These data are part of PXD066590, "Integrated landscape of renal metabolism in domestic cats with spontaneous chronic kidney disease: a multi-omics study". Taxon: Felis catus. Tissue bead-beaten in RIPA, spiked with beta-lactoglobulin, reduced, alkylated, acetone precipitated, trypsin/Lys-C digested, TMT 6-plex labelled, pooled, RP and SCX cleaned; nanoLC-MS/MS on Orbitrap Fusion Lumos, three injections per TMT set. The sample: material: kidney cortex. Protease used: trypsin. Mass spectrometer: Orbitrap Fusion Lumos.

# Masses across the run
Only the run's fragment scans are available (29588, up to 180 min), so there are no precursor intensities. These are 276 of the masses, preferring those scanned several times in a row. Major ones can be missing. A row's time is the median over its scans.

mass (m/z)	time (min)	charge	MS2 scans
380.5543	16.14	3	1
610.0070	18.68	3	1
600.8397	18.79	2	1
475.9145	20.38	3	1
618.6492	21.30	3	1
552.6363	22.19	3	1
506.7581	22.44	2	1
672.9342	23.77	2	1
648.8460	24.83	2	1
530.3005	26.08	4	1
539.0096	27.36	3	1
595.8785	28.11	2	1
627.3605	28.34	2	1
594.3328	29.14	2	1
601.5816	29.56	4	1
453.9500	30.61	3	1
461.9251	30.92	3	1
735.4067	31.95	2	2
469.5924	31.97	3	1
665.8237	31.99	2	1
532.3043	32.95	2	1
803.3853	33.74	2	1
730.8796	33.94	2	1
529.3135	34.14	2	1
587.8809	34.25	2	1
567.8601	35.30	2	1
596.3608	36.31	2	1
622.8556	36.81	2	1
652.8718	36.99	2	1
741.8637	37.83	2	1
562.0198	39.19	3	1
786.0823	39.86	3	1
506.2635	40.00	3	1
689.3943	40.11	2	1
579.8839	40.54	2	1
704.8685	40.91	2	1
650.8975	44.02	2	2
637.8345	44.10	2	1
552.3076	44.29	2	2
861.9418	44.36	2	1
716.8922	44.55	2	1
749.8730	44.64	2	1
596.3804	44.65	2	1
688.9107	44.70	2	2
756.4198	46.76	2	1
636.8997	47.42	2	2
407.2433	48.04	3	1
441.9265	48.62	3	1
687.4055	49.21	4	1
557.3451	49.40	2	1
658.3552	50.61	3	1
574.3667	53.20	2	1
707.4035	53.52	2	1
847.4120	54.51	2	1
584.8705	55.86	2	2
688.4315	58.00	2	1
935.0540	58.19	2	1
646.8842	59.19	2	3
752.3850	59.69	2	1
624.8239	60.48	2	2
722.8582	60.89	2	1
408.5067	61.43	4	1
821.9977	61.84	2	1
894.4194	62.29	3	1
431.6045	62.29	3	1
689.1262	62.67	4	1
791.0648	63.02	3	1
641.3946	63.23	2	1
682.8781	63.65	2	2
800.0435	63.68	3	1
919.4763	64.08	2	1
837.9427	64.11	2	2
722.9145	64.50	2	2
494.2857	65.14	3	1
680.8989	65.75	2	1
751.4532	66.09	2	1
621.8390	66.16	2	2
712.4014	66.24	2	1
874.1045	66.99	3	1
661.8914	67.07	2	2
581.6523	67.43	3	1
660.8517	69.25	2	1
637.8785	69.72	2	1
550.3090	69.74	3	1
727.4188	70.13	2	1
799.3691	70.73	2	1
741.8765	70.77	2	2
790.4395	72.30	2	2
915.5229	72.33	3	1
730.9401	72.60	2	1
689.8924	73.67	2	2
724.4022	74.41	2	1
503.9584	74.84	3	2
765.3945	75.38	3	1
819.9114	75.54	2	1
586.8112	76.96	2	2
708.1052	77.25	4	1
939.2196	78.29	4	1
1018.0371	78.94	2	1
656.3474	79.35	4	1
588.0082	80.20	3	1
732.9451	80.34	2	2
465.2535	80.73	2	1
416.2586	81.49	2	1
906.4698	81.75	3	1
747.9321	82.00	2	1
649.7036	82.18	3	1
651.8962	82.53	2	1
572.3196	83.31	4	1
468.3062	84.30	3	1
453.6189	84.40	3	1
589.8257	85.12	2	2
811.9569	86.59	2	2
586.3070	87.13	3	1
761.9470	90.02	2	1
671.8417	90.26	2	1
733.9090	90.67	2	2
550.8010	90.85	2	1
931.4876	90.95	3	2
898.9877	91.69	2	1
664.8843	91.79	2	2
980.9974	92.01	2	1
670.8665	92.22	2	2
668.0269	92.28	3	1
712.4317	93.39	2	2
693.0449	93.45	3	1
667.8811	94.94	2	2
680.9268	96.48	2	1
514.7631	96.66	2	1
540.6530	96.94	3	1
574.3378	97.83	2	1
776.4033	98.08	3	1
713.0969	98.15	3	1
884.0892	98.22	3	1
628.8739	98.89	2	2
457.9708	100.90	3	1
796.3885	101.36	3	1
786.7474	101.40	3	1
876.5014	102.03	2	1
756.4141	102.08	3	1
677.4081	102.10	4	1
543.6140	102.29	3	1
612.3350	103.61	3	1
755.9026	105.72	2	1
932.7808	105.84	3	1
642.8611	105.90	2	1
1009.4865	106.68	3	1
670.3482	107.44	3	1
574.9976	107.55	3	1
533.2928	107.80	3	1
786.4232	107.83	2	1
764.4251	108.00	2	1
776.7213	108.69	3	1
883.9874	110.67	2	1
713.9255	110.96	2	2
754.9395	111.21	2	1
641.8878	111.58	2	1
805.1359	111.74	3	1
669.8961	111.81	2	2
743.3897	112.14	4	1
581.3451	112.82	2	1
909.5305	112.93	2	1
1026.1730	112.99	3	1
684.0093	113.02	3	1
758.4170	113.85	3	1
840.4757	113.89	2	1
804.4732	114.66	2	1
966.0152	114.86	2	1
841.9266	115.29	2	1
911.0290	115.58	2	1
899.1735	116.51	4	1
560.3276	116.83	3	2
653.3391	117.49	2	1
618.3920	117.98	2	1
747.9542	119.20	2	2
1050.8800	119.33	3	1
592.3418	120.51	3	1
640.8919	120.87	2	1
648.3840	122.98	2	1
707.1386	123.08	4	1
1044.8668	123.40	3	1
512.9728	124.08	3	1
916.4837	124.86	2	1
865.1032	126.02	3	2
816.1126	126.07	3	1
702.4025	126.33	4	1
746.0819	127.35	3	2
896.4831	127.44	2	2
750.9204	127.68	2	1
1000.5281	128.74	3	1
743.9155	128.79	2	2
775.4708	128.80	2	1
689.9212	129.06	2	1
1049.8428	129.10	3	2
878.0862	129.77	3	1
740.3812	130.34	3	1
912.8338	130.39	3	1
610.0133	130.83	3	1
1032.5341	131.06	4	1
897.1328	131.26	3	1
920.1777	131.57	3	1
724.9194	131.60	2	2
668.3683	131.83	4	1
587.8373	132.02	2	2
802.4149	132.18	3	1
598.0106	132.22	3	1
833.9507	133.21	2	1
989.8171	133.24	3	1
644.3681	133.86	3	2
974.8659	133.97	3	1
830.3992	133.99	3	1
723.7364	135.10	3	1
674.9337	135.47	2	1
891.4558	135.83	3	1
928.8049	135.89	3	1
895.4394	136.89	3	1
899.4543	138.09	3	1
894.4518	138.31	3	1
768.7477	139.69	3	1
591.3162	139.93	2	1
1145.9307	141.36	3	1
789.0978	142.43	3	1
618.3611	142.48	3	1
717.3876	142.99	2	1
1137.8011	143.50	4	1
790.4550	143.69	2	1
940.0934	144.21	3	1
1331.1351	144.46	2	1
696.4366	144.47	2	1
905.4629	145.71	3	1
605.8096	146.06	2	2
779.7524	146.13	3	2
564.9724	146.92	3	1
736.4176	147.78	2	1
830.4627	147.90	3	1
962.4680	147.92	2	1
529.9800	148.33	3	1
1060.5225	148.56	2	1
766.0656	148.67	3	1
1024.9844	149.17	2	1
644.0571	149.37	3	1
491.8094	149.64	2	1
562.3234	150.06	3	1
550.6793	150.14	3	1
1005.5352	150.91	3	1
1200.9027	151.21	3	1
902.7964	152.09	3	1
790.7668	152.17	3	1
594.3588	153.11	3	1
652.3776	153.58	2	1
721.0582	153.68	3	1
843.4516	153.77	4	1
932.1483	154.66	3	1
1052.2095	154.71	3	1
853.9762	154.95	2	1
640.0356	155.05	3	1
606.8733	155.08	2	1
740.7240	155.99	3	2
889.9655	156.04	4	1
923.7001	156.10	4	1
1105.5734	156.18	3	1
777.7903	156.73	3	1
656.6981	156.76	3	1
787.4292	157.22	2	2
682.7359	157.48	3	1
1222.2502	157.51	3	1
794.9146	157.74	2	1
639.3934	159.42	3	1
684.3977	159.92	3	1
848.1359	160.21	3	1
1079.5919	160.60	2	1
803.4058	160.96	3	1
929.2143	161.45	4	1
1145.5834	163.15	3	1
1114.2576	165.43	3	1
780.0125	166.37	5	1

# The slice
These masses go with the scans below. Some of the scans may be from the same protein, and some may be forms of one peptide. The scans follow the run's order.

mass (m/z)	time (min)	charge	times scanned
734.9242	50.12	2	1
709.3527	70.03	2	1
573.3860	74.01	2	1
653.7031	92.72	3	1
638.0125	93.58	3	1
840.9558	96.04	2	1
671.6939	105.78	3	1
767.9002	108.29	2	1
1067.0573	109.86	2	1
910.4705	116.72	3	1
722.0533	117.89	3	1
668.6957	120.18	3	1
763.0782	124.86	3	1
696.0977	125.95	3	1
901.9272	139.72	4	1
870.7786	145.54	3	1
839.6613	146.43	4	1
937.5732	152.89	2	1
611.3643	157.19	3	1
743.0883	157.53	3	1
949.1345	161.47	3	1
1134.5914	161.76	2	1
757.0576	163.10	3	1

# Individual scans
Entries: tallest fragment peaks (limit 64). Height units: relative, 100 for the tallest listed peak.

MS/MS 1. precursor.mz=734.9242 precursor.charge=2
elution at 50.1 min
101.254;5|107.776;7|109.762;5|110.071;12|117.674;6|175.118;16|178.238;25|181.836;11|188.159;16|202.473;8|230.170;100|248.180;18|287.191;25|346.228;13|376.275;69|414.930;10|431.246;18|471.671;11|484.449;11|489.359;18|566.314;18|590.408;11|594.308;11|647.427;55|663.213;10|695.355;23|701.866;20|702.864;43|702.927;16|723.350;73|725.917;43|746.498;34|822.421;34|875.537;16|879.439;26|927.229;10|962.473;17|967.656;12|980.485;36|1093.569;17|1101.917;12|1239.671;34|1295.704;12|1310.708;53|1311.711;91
Plausible peptides:
1) (tmt)-GSGYEVGTIK(tmt) | 99%
Ions assigned: tag ion (230.170), b5+ (723.350), y1+ (376.275), y4+ (647.427), precursor-H2O++ (725.917), b8+ (980.485), y5+ (746.498), b6+ (822.421), b7+ (879.439), b1+ (287.191), a5+ (695.355), y2+ (489.359), a4+ (566.314), b3+ (431.246), b9+ (1093.569), b8-H2O+ (962.473), y6+ (875.537), a2+ (346.228), b4+ (594.308), y3+ (590.408)

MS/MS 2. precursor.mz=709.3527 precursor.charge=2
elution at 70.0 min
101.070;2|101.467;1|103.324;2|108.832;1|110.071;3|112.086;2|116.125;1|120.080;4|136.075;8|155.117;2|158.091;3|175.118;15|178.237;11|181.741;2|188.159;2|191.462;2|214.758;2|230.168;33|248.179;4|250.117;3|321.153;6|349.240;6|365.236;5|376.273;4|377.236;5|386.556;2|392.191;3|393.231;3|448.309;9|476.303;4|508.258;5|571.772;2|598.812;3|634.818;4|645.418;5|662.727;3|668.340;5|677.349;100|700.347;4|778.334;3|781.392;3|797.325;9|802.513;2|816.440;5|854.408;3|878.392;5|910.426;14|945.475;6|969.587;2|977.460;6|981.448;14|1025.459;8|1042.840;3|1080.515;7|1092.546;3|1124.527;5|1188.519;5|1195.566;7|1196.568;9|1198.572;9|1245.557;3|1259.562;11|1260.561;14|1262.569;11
Plausible peptides:
1) (tmt)-YDEC(cam)LAVYR | 99%
Ions assigned: tag ion (230.168), y1+ (175.118), b6+ (981.448), b4+ (797.325), y8+ (1025.459), immonium Y (136.075), b7+ (1080.515), y2-NH3+ (321.153), b2+ (508.258), a1+ (365.236), precursor-H2O++ (700.347), b1+ (393.231), y1-NH3+ (158.091), y6+ (781.392), immonium R-NH3 (112.086)

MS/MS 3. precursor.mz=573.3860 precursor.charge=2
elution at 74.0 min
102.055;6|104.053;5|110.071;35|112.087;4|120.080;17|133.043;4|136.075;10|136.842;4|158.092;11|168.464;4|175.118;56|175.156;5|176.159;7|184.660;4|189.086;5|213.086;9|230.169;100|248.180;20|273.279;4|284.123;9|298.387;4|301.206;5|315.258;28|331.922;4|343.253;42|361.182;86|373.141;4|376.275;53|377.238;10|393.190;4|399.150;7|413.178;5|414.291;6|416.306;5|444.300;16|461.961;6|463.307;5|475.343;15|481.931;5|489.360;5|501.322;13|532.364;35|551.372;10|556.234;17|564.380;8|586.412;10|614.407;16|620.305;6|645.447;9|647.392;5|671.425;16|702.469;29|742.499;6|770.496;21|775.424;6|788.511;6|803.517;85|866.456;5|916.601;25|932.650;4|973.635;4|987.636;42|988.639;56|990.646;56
Plausible peptides:
1) (tmt)-ITGLGVK(tmt) | 99%
Ions assigned: tag ion (230.169), y6+ (803.517), y1+ (376.275), b1+ (343.253), y3+ (532.364), y5+ (702.469), a1+ (315.258), b6+ (770.496), b2+ (444.300), b5+ (671.425), b4+ (614.407), y2+ (475.343), b3+ (501.322), a4+ (586.412), y4+ (645.447), precursor-H2O++ (564.380), a6+ (742.499), a2+ (416.306)

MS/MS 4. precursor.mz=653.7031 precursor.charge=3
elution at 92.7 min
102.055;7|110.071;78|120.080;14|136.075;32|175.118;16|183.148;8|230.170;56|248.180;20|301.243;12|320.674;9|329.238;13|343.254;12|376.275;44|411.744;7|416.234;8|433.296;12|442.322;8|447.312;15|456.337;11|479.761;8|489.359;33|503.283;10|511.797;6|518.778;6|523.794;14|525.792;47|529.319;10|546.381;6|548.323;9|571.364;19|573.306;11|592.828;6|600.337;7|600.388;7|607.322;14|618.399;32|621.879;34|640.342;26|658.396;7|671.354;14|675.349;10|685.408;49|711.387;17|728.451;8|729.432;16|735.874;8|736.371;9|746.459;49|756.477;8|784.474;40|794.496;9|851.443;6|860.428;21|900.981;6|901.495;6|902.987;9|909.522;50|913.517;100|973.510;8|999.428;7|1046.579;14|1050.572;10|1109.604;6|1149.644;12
Plausible peptides:
1) (tmt)-VLENVEHYQELK(tmt) | 99%
Ions assigned: b6+ (913.517), immonium H (110.071), tag ion (230.170), y5+ (909.522), b4+ (685.408), y4+ (746.459), b7++ (525.792), y1+ (376.275), b5+ (784.474), y2+ (489.359), immonium Y (136.075), y3+ (618.399), b3+ (571.364), y4-NH3+ (729.432), y6+ (1046.579), b8++ (607.322), b9++ (671.354), y6++ (523.794), b1+ (329.238), a1+ (301.243), b7+ (1050.572), b10++ 13C (736.371), b2+ (442.322), a5+ (756.477), b10++ (735.874), y4-H2O+ (728.451), immonium E (102.055), y3-H2O+ (600.388)

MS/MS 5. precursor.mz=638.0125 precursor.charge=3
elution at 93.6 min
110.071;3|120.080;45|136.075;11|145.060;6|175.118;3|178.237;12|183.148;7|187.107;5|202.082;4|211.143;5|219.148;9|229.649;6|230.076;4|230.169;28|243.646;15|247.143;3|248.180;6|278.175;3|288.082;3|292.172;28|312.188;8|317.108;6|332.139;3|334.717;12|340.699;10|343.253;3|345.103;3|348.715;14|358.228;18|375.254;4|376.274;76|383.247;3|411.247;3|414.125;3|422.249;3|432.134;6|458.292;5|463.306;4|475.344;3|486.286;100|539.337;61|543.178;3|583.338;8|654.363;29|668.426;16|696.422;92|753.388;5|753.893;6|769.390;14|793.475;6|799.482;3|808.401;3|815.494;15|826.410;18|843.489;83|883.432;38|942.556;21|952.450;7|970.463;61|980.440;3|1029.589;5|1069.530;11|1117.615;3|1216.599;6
Plausible peptides:
1) (tmt)-QQPLFVSGGDDYK(tmt) | 99%
Ions assigned: b2+ (486.286), b4+ (696.422), b5+ (843.489), y1+ (376.274), y7+ (970.463), y2+ (539.337), immonium F (120.080), y6+ (883.432), y3+ (654.363), tag ion (230.169), b6+ (942.556), b1+ (358.228), y5+ (826.410), a4+ (668.426), a5+ (815.494), y4+ (769.390), y8+ (1069.530), immonium Y (136.075), internal FV-CO (219.148), b3+ (583.338), y7-H2O+ (952.450), internal PL-CO (183.148), internal SG (145.060), y9+ (1216.599), internal SGGD (317.108), internal VS (187.107), a2+ (458.292), internal PL (211.143), b7+ (1029.589), internal GGD (230.076), internal SGG (202.082), internal GDD (288.082), internal FV (247.143), internal GGDD (345.103), y5-H2O+ (808.401)

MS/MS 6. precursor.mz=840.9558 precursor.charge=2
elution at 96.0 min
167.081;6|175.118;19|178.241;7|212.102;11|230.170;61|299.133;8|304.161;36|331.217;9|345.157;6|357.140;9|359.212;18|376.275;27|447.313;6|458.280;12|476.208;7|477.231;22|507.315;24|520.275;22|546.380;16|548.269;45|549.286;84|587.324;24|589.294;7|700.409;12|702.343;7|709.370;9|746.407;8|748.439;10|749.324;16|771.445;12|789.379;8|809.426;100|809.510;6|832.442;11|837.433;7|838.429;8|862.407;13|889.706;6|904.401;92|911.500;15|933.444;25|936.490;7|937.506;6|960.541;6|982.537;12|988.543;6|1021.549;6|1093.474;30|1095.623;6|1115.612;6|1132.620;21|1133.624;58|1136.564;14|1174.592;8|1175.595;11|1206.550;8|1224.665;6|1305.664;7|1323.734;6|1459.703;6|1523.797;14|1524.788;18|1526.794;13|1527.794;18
Plausible peptides:
1) (tmt)-FGDPVVQSDMK(tmt) | 99%
Ions assigned: b3+ (549.286), tag ion (230.170), y1+ (376.275), y2+ (507.315), y8+ (1132.620), precursor-NH3++ (832.442), b9+ 13C (1175.595), y4+ (709.370), b9+ (1174.592), y5+ (837.433)

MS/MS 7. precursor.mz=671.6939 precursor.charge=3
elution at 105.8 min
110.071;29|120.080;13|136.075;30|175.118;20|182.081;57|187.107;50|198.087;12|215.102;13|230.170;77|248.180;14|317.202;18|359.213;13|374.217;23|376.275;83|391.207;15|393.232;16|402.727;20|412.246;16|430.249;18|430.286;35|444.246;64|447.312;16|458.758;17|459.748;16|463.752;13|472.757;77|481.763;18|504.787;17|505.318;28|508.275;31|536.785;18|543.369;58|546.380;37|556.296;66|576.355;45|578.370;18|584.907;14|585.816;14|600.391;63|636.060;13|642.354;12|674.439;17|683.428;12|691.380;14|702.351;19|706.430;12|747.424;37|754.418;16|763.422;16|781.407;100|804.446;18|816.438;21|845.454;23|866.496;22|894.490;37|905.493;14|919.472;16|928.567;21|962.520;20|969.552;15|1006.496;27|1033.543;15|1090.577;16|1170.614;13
Plausible peptides:
1) (tmt)-YYPQILSNNDAEK(tmt) | 99%
Ions assigned: b4+ (781.407), y1+ (376.275), tag ion (230.170), b2+ (556.296), y3+ (576.355), b5+ (894.490), immonium Y (136.075), y2+ (505.318), y7+ (1006.496), a5+ (866.496), y6+ (919.472), b1+ (393.232), y4+ (691.380)

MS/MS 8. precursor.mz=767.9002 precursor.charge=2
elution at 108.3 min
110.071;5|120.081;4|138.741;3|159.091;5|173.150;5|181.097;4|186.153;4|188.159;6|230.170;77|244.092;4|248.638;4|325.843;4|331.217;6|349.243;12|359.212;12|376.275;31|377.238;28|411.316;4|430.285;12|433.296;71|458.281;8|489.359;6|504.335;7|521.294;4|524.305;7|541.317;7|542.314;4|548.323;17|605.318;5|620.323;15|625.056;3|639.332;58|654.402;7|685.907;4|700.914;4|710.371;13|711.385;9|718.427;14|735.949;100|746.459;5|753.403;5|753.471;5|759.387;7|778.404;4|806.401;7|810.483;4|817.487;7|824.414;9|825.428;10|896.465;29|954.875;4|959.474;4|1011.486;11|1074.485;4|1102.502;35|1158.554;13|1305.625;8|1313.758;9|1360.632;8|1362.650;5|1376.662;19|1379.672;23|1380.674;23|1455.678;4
Plausible peptides:
1) (tmt)-FFDANYDGK(tmt) | 99%
Ions assigned: tag ion (230.170), y2+ (433.296), b3+ (639.332), b7+ (1102.502), y1+ (376.275), y6+ (896.465), b1+ (377.238), y3+ (548.323), b4+ (710.371), y8+ (1158.554), a1+ (349.243), y7+ (1011.486), y5+ (825.428), b5+ (824.414), y4+ (711.385), precursor-NH3++ (759.387), b5-H2O+ (806.401), b2+ (524.305), immonium F (120.081)

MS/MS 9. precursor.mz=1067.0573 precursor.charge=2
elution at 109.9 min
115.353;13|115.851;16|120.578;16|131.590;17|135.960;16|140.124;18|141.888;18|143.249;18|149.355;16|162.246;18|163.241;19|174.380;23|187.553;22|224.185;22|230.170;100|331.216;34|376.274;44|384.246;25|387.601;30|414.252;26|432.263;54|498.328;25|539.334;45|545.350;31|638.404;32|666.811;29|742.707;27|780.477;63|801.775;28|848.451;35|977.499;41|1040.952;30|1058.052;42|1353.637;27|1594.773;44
Plausible peptides:
1) (tmt)-TTLSESENFDAAVYK(tmt) | 99%
Ions assigned: tag ion (230.170), y5+ (780.477), b2+ (432.263), y2+ (539.334), y1+ (376.274), b13+ (1594.773), precursor-H2O++ (1058.052), b7+ (977.499), b6+ (848.451), b1+ (331.216), y3+ (638.404), b3+ (545.350), b10+ (1353.637), b2-H2O+ (414.252)

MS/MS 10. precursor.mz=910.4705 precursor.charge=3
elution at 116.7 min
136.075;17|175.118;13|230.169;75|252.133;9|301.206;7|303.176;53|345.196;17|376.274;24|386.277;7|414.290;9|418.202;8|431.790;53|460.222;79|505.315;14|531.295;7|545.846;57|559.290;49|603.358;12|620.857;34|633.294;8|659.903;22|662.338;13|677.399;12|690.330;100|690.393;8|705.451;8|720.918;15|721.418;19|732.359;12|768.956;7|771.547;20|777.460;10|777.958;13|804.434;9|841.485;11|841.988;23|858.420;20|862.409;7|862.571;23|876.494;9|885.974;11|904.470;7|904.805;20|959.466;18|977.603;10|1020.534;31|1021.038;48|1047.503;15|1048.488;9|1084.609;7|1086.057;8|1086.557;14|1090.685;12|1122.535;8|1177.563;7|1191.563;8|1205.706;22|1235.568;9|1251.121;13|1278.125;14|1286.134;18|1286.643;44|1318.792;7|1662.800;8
Plausible peptides:
1) (tmt)-DDVMPATYC(cam)EIDLDK(tmt)EK(tmt) | 99%
Ions assigned: b4+ (690.330), b2+ (460.222), tag ion (230.169), y5++ (545.846), y3++ (431.790), b3+ (559.290), y13++ 13C (1021.038), y13++ (1020.534), y1+ (376.274), y3+ (862.571), y6+ (1205.706), y7++ (659.903), b6+ (858.420), precursor-H2O+++ 13C (904.805), b7+ (959.466), immonium Y (136.075), b1+ (345.196), y2+ (505.315), y14++ 13C (1086.557), a4+ (662.338), y6++ (603.358), y5+ (1090.685), y10++ (885.974), y4+ (977.603), y9++ (804.434), y14++ (1086.057), b8+ (1122.535), y7+ (1318.792), a3+ (531.295), b16++ (1177.563), precursor-H2O+++ (904.470)
Probable second peptide in the scan: (tmt)-ALK(tmt)PPC(cam)DLSLQSVEVAGSDGAR [z=3] - y1+ (175.118), y3+ (303.176), b2+ (414.290), y4+ (418.202), y7+ (633.294), y8+ (732.359), b3+ (771.547), y11+ (1047.503)

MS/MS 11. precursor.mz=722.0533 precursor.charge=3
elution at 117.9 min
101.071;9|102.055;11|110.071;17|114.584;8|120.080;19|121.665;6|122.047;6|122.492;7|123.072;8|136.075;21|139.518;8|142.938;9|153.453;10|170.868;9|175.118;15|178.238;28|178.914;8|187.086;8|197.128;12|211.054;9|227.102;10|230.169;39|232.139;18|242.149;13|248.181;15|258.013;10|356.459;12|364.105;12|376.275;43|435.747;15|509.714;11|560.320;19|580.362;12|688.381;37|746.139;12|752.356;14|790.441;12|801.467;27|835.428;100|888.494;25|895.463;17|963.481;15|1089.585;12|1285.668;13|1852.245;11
Plausible peptides:
1) (tmt)-QTTQISAELQPYITEGR | 99%
Ions assigned: y7+ (835.428), tag ion (230.169), b4+ (688.381), b5+ (801.467), b6+ (888.494), immonium Y (136.075), b3+ (560.320), y2+ (232.139), y1+ (175.118), y8+ (963.481), immonium E (102.055), immonium Q (101.071)

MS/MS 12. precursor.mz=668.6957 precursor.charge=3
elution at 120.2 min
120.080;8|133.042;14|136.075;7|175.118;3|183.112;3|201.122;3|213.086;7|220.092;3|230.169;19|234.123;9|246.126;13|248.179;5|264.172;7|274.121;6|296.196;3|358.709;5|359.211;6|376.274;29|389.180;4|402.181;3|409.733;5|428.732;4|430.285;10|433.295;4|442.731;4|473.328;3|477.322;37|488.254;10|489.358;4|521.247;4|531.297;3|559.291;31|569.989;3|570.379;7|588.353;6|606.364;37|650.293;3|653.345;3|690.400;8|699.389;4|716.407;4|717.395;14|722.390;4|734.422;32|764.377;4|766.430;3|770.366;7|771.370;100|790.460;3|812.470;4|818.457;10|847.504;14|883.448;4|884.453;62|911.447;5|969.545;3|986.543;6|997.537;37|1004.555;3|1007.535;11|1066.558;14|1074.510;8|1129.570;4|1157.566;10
Plausible peptides:
1) (tmt)-EEAPDILC(cam)LQETK(tmt) | 99%
Ions assigned: b5+ (771.370), b6+ (884.453), y3+ (606.364), b7+ (997.537), y2+ (477.322), y4+ (734.422), b3+ (559.291), y1+ (376.274), tag ion (230.169), y5+ (847.504), immonium C(cam) (133.042), y4-NH3+ (717.395), internal LC(cam)-CO (246.126), y6+ (1007.535), b2+ (488.254), b8+ (1157.566), internal PD (213.086), internal LC(cam) (274.121), y3-H2O+ (588.353), b1+ (359.211), y4-H2O++ (358.709), y4-H2O+ (716.407), a8+ (1129.570), internal C(cam)LQ (402.181), a3+ (531.297), a7+ (969.545)

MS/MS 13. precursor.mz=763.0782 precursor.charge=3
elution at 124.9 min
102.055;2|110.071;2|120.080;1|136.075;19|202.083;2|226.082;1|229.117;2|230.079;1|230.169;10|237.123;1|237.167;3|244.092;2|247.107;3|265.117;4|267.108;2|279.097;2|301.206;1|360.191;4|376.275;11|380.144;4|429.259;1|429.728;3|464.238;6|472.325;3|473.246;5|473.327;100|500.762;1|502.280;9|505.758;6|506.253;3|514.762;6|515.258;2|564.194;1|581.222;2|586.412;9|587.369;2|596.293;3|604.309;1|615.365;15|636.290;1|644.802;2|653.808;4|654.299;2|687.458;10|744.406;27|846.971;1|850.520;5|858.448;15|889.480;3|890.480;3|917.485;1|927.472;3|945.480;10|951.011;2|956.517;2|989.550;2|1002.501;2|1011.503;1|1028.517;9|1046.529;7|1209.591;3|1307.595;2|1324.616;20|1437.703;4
Plausible peptides:
1) (tmt)-ASNLENSTYDLYTIPK(tmt) | 99%
Ions assigned: y2+ (473.327), b5+ (744.406), b10+ (1324.616), immonium Y (136.075), b6+ (858.448), b4+ (615.365), y1+ (376.275), tag ion (230.169), y4+ (687.458), b7+ (945.480), b8-H2O+ (1028.517), y3+ (586.412), b3+ (502.280), b8+ (1046.529), y5+ (850.520), internal TY (265.117), internal TYD (380.144), b11+ (1437.703), b7-H2O+ (927.472), internal TY-H2O (247.107), y2++ (237.167), b9+ (1209.591), immonium E (102.055), internal EN (244.092), a4+ (587.369), b10-NH3+ (1307.595), internal DL (229.117), internal YD (279.097), internal SN (202.083), b1+ (301.206), internal TY-CO (237.123), a7+ (917.485), internal EN-H2O (226.082)

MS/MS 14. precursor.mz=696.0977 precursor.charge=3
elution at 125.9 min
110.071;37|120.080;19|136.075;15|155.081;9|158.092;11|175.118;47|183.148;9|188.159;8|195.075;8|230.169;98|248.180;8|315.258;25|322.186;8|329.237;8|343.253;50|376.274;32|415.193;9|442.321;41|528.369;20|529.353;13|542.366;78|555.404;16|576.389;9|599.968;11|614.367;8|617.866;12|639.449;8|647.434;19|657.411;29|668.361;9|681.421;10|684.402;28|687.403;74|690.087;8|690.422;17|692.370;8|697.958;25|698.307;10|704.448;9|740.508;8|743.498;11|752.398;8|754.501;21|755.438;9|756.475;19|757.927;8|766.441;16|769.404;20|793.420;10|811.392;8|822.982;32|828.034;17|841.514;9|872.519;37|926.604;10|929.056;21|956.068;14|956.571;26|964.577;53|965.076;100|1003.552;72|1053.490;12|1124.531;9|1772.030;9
Plausible peptides:
1) (tmt)-LVINGK(tmt)PITIFQER | 99%
Ions assigned: tag ion (230.169), b6++ (542.366), y8+ (1003.552), b1+ (343.253), y1+ (175.118), b2+ (442.321), y13++ (872.519), y12++ (822.982), a1+ (315.258), b9++ (697.958), b10++ (754.501), b8++ (647.434), immonium F (120.080), b11++ (828.034), precursor-NH3+++ (690.422), y11++ (766.441), b3+ (555.404), y1-NH3+ (158.092), y6+ (793.420), y3-NH3+ (415.193), y5+ (692.370), y11-NH3++ (757.927), precursor-H2O+++ (690.087)
Probable second peptide in the scan: (tmt)-YFAGTMAEETAPAVLER [z=3] - b4+ (668.361), y6+ (684.402), y7+ (755.438), b5+ (769.404)

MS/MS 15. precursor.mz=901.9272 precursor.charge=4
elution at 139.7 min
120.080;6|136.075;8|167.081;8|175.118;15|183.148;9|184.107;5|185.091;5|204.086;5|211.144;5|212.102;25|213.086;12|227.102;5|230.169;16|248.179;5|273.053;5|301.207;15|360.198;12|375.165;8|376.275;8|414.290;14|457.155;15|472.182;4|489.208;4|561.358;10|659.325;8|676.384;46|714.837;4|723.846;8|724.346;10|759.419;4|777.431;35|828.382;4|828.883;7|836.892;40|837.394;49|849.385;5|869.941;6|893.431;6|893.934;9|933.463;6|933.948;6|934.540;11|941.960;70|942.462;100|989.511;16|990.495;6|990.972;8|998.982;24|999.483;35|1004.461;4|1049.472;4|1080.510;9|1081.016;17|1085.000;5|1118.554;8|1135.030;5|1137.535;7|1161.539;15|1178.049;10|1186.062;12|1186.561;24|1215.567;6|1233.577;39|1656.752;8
Plausible peptides:
1) (tmt)-AIFDTPDEDPNYNPLPEERPGGFAWGEGQR with an M+1 precursor | 70%
2) (tmt)-AIFDTPDEDPN(deam)YNPLPEERPGGFAWGEGQR | 15%
3) (tmt)-AIFDTPDEDPNYN(deam)PLPEERPGGFAWGEGQR | 5%
Ions assigned (top candidate): y17++ 13C (942.462), y17++ (941.960), y15++ 13C (837.394), b4+ (676.384), y15++ (836.892), b9+ (1233.577), b5+ (777.431), y18++ 13C (999.483), internal PN (212.102), y21++ 13C (1186.561), y18++ (998.982), y19++ 13C (1081.016), b7+ (989.511), tag ion (230.169), internal PDED (457.155), y11+ (1161.539), y1+ (175.118), b1+ (301.207), b2+ (414.290), internal PD (213.086), y3+ (360.198), y21++ (1186.062), y13++ 13C (724.346), b3+ (561.358), y16++ 13C (893.934), internal PL-CO (183.148), y19++ (1080.510), internal PNY (375.165), immonium Y (136.075), y12++ (659.325), y13++ (723.846), b8+ (1118.554), y15-NH3++ 13C (828.883), y20++ (1137.535), immonium F (120.080), y16++ (893.431), b9-H2O+ (1215.567), internal PN-CO (184.107), internal PD-CO (185.091), internal PL (211.144), internal PE (227.102), b5-H2O+ (759.419), y15-NH3++ (828.382), internal PNYN (489.208), y13-H2O++ (714.837)

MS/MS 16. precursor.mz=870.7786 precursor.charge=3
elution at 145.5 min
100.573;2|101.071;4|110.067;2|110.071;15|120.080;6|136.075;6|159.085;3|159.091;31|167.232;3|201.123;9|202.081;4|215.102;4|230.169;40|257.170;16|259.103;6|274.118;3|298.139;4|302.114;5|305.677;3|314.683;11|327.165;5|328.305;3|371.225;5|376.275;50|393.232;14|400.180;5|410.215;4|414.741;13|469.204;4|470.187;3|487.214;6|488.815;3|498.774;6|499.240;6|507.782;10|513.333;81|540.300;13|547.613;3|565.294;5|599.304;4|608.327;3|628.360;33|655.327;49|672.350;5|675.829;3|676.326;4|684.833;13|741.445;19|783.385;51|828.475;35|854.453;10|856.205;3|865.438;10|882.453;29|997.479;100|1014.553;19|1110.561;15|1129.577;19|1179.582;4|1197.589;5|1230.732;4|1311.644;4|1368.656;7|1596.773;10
Plausible peptides:
1) (tmt)-YFDQVDISNGLDWSLDHK(tmt) | 99%
Ions assigned: b6+ (997.479), y2+ (513.333), b4+ (783.385), y1+ (376.275), b3+ (655.327), tag ion (230.169), y5+ (828.475), y3+ (628.360), immonium W (159.091), b5+ (882.453), y6+ (1014.553), y4+ (741.445), y7+ (1129.577), y2++ (257.170), immonium H (110.071), b7+ (1110.561), b1+ (393.232), y5++ (414.741), b2+ (540.300), y3++ (314.683), y6++ (507.782), a5+ (854.453), b12+ (1596.773), internal IS (201.123), b10+ (1368.656), internal SNG (259.103), y6-H2O++ (498.774), immonium Y (136.075), immonium F (120.080), y7++ (565.294), b8+ (1197.589), internal NGLD (400.180), internal DW (302.114), y4++ (371.225), immonium Q (101.071), internal SN (202.081), b8-H2O+ (1179.582), b9+ (1311.644), internal VD (215.102), internal WS (274.118), y3-H2O++ (305.677)

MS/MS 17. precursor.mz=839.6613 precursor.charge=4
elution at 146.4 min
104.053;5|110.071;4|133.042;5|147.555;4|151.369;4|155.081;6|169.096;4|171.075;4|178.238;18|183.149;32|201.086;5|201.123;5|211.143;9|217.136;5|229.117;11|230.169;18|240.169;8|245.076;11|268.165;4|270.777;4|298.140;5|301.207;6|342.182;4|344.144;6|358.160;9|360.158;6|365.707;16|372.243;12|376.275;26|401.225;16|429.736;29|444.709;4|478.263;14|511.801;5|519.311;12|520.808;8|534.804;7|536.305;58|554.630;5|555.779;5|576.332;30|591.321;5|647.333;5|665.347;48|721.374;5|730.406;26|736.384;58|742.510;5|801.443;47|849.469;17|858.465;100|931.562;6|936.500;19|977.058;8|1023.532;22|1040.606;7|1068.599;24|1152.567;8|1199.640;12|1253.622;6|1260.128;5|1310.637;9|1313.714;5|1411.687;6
Plausible peptides:
1) (tmt)-AAFGPGAGPIMLDEVEC(cam)TGTESSLAEC(cam)K(tmt) | 99%
Ions assigned: b8+ (858.465), y4+ (736.384), y2+ (536.305), y3+ (665.347), b7+ (801.443), internal PI-CO (183.149), b4+ (576.332), y1+ (376.275), b6+ (730.406), b10+ (1068.599), y7+ (1023.532), y6+ (936.500), tag ion (230.169), y5+ (849.469), b3+ (519.311), b11+ (1199.640), b2+ (372.243), internal DE (245.076), internal LD (229.117), internal LDE (358.160), y10+ (1310.637), internal PI (211.143), y8+ (1152.567), a10+ (1040.606), b1+ (301.207), internal GP (155.081), internal DEV (344.144), y9+ (1253.622), y11+ (1411.687), internal MLD (360.158), internal SL (201.123), internal AE (201.086), immonium C(cam) (133.042), y3-H2O+ (647.333), immonium M (104.053), internal GPI (268.165), internal PIM (342.182)

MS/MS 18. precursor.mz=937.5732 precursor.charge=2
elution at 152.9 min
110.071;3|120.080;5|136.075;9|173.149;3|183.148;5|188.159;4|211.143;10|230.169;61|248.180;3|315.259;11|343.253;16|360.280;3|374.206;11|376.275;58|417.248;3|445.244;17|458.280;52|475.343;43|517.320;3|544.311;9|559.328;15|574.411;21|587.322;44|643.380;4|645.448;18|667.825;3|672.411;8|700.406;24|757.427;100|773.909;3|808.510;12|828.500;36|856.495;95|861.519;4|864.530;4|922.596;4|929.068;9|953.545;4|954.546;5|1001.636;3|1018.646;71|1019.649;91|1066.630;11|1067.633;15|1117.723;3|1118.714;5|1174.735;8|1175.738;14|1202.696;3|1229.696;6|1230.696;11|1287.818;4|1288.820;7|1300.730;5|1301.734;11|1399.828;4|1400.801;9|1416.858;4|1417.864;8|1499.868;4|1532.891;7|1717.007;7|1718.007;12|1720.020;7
Plausible peptides:
1) (tmt)-LDELGVPLYAVVK(tmt) | 99%
Ions assigned: b5+ (757.427), b6+ (856.495), y7+ 13C (1019.649), y7+ (1018.646), tag ion (230.169), y1+ (376.275), b2+ (458.280), b3+ (587.322), y2+ (475.343), a6+ (828.500), b4+ (700.406), y3+ (574.411), y4+ (645.448), internal PLYA (445.244), b1+ (343.253), a3+ (559.328), y5+ (808.510), a1+ (315.259), b8+ (1066.630), internal PLY (374.206), internal PL (211.143), internal PLYAV (544.311), immonium Y (136.075), a4+ (672.411), y9+ (1174.735), b9+ (1229.696), internal PL-CO (183.148), b10+ (1300.730), internal PLYAVV (643.380), y10+ (1287.818), b7+ (953.545), y11+ (1416.858), y8+ (1117.723)

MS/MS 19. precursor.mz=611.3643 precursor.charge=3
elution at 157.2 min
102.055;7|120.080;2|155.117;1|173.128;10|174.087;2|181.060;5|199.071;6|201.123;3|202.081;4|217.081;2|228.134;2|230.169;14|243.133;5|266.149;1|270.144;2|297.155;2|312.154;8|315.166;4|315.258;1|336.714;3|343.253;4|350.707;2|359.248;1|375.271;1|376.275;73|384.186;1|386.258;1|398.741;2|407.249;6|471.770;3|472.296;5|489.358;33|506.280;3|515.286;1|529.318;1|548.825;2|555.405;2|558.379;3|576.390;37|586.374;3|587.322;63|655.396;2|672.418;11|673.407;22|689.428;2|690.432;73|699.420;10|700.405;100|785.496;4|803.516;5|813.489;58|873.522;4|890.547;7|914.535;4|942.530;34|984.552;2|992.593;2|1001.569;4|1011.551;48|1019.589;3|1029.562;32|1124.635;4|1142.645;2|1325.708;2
Plausible peptides:
1) (tmt)-LEDILESINSIK(tmt) | 99%
Ions assigned: b4+ (700.405), y1+ (376.275), y4+ (690.432), b3+ (587.322), b5+ (813.489), b7-H2O+ (1011.551), y3+ (576.390), b6+ (942.530), y2+ (489.358), b7+ (1029.562), y4-NH3+ (673.407), tag ion (230.169), y4-H2O+ (672.418), internal SI-CO (173.128), immonium E (102.055), y6+ (890.547), internal ES-H2O (199.071), internal LE (243.133), b2+ (472.296), y5+ (803.516), internal NS (202.081), y6-NH3+ (873.522), b8-H2O+ (1124.635), a5+ (785.496), b1+ (343.253), a7+ (1001.569), a6+ (914.535), internal SIN (315.166), internal SI (201.123), y3-H2O+ (558.379), y4-H2O++ (336.714), y7+ (1019.589), internal SIN-H2O (297.155), internal IN (228.134), b8+ (1142.645), internal NS-CO (174.087), internal ES (217.081), b10-H2O+ (1325.708), a1+ (315.258), y1-NH3+ (359.248)

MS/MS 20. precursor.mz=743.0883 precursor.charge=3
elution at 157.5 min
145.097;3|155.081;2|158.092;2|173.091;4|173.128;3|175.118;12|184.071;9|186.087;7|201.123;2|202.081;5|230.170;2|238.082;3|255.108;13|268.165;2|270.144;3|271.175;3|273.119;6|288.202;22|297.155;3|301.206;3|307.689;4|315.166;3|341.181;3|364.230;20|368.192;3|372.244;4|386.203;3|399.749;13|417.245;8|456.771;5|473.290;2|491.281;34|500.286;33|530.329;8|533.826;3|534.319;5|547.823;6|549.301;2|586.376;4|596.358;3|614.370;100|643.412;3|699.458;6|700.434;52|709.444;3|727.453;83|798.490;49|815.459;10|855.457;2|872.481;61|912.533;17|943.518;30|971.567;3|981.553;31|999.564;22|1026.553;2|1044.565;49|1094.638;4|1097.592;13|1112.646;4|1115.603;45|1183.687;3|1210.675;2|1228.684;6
Plausible peptides:
1) (tmt)-AAELIANSLATAGDGLIELR | 99%
Ions assigned: b4+ (614.370), b5+ (727.453), y8+ (872.481), y6+ (700.434), y10+ (1044.565), b6+ (798.490), y11+ (1115.603), b8-H2O+ (981.553), y9+ (943.518), b8+ (999.564), y2+ (288.202), b7+ (912.533), y11-H2O+ (1097.592), internal ANS-H2O (255.108), y1+ (175.118), y7+ (815.459), internal NS-H2O (184.071), y3+ (417.245), y4+ (530.329), internal AN (186.087), y12+ (1228.684), internal ANS (273.119), a5+ (699.458), internal NS (202.081), b9-H2O+ (1094.638), b2+ (372.244), b9+ (1112.646), internal AT (173.091), a4+ (586.376), y2-NH3+ (271.175), b5-H2O+ (709.444), b1+ (301.206), internal NSL (315.166), internal AT-CO (145.097), a8+ (971.567), b10+ (1183.687), y5+ (643.412), internal IANS (386.203), b4-H2O+ (596.358), internal NSL-H2O (297.155), internal SL-CO (173.128), y8-NH3+ (855.457), y10-H2O+ (1026.553), a3+ (473.290), internal AT-H2O (155.081), internal SL (201.123), y1-NH3+ (158.092), y11-H2O++ (549.301), tag ion (230.170), y12-H2O+ (1210.675)

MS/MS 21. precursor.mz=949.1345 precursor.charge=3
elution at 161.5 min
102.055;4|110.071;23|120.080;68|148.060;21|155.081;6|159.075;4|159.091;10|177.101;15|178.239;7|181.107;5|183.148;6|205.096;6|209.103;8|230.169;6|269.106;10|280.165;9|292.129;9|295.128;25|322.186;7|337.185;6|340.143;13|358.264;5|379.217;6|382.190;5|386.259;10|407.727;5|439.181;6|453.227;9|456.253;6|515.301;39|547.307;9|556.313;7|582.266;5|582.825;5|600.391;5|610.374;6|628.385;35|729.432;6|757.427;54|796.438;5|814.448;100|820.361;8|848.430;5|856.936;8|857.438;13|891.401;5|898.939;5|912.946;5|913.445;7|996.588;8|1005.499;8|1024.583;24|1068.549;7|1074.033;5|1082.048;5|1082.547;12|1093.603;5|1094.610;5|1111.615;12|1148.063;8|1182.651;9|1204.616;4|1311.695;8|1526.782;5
Plausible peptides:
1) (tmt)-GVEIEGPLSAETNWEIAHMISGFE | 99%
Ions assigned: b6+ (814.448), immonium F (120.080), b5+ (757.427), b3+ (515.301), b4+ (628.385), y2+ (295.128), b8+ (1024.583), immonium H (110.071), y1+ (148.060), internal GF-CO (177.101), internal AHM (340.143), b9+ (1111.615), b18++ 13C (1082.547), immonium W (159.091), internal HM (269.106), b2+ (386.259), internal IAHM (453.227), b10+ (1182.651), internal SGF (292.129), internal AH (209.103), b11+ (1311.695), a8+ (996.588), y7+ (820.361), internal IAH (322.186), a5+ (729.432), y4+ (439.181), internal GF (205.096), internal GP (155.081), tag ion (230.169), b4-H2O+ (610.374), b6-H2O+ (796.438), b9-H2O+ 13C (1094.610), b13+ (1526.782), b9-H2O+ (1093.603), y8+ (891.401), a4+ (600.391), a2+ (358.264), internal AH-CO (181.107), b18++ (1082.048), internal HMI (382.190), internal SA (159.075), immonium E (102.055)

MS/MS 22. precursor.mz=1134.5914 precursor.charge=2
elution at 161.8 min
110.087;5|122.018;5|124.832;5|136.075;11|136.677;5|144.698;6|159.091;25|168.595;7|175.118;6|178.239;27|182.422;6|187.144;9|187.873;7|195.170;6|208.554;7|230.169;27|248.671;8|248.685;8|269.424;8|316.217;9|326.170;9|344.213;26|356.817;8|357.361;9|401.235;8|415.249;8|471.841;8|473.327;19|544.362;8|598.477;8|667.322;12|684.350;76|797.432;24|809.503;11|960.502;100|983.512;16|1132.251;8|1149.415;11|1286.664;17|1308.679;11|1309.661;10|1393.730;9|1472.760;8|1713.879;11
Plausible peptides:
1) (tmt)-NGPADIWPLDPLNGAWFR | 90%
Ions assigned: y8+ (960.502), b5+ (684.350), tag ion (230.169), b1+ (344.213), immonium W (159.091), b6+ (797.432), b7+ (983.512), b5-NH3+ (667.322), b10+ (1308.679), a1+ (316.217), internal PLD (326.170), b2+ (401.235), y1+ (175.118)

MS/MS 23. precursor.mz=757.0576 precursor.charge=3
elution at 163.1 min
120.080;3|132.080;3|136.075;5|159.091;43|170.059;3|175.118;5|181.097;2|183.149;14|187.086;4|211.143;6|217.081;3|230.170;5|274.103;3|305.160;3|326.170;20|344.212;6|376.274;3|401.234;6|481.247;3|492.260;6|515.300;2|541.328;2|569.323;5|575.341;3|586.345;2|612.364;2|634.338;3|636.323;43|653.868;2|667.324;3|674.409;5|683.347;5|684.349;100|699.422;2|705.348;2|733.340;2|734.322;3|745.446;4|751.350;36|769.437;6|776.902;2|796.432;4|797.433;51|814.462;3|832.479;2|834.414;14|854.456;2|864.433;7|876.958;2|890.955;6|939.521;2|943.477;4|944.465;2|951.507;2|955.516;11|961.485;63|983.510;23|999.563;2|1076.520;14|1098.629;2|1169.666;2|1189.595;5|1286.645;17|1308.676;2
Compared with scan 22, this peptide measures about 0.98 Da heavier. The peaks in common include that scan's b1+, b2+, b5+, b6+, b7+, b10+ and y1+. Shifted by that mass: scan 22's y8+ to 961.485.
Plausible peptides:
1) (tmt)-NGPADIWPLDPLN(deam)GAWFR | 99%
Ions assigned: b5+ (684.349), y8+ (961.485), b6+ (797.433), y5+ (636.323), immonium W (159.091), y6+ (751.350), b7+ (983.510), internal PLD (326.170), y11+ (1286.645), y9+ (1076.520), internal PL-CO (183.149), a7+ (955.516), y7+ (864.433), internal PL (211.143), a6+ (769.437), b2+ (401.234), b1+ (344.212), tag ion (230.170), y10+ (1189.595), y1+ (175.118), b4+ (569.323), y6-NH3+ (734.322), immonium F (120.080), y8++ (481.247), y2-NH3+ (305.160), b5-NH3+ (667.324), y8-NH3+ (944.465), b10+ (1308.676), a4+ (541.328)

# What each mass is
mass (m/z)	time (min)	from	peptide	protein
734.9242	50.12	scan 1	(tmt)-GSGYEVGTIK(tmt)	OXNAD1
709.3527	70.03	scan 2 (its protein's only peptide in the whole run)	(tmt)-YDEC(cam)LAVYR	SRP72 (rests on one peptide)
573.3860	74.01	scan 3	(tmt)-ITGLGVK(tmt)	RGN
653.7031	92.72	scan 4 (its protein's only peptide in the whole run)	(tmt)-VLENVEHYQELK(tmt)	ALG2 (rests on one peptide)
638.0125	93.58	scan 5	(tmt)-QQPLFVSGGDDYK(tmt)	COPA
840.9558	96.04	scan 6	(tmt)-FGDPVVQSDMK(tmt)	Heat shock protein family A (Hsp70) member 1B (A0ABI7Y0D6)
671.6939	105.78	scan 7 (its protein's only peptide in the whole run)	(tmt)-YYPQILSNNDAEK(tmt)	CARD19 (rests on one peptide)
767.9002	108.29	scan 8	(tmt)-FFDANYDGK(tmt)	MAPRE1
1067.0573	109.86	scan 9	(tmt)-TTLSESENFDAAVYK(tmt)	NAAA
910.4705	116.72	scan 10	(tmt)-DDVMPATYC(cam)EIDLDK(tmt)EK(tmt)	TM9SF3
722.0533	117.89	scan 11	(tmt)-QTTQISAELQPYITEGR	OXNAD1
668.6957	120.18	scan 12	(tmt)-EEAPDILC(cam)LQETK(tmt)	APEX1
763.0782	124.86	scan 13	(tmt)-ASNLENSTYDLYTIPK(tmt)	COPA
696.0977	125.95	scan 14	(tmt)-LVINGK(tmt)PITIFQER	GAPDH
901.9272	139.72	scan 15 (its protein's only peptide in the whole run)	(tmt)-AIFDTPDEDPNYNPLPEERPGGFAWGEGQR with an M+1 precursor (modification uncertain)	DERL2 (rests on one peptide)
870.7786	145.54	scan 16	(tmt)-YFDQVDISNGLDWSLDHK(tmt)	RGN
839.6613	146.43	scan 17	(tmt)-AAFGPGAGPIMLDEVEC(cam)TGTESSLAEC(cam)K(tmt)	LGALS3BP
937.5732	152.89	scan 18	(tmt)-LDELGVPLYAVVK(tmt)	PRXL2A
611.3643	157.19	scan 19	(tmt)-LEDILESINSIK(tmt)	TMED5
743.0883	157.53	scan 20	(tmt)-AAELIANSLATAGDGLIELR	PHB
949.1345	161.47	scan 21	(tmt)-GVEIEGPLSAETNWEIAHMISGFE	PSMB4
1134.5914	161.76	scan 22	(tmt)-NGPADIWPLDPLNGAWFR	NAAA
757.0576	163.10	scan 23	(tmt)-NGPADIWPLDPLN(deam)GAWFR	NAAA

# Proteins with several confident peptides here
- Scans 1 and 11: 2 peptides of Oxidoreductase NAD-binding domain-containing protein 1 (OXNAD1, A0ABI8A210). These scans cover residues 236-245 and 282-298 of its 346 residues.
- Scans 3 and 16: 2 peptides of Regucalcin (RGN, A0ABI7W8U4). These scans cover residues 232-249 and 370-376 of its 385 residues.
- Scans 5 and 13: 2 peptides of Coatomer subunit alpha (COPA, A0ABI7WVH3). These scans cover residues 62-74 and 383-398 of its 1233 residues.
- Scans 9, 22 and 23: 2 peptides of N-acylethanolamine-hydrolyzing acid amidase (NAAA, A0ABI7X3P4). These scans cover residues 221-235 and 265-282 of its 357 residues.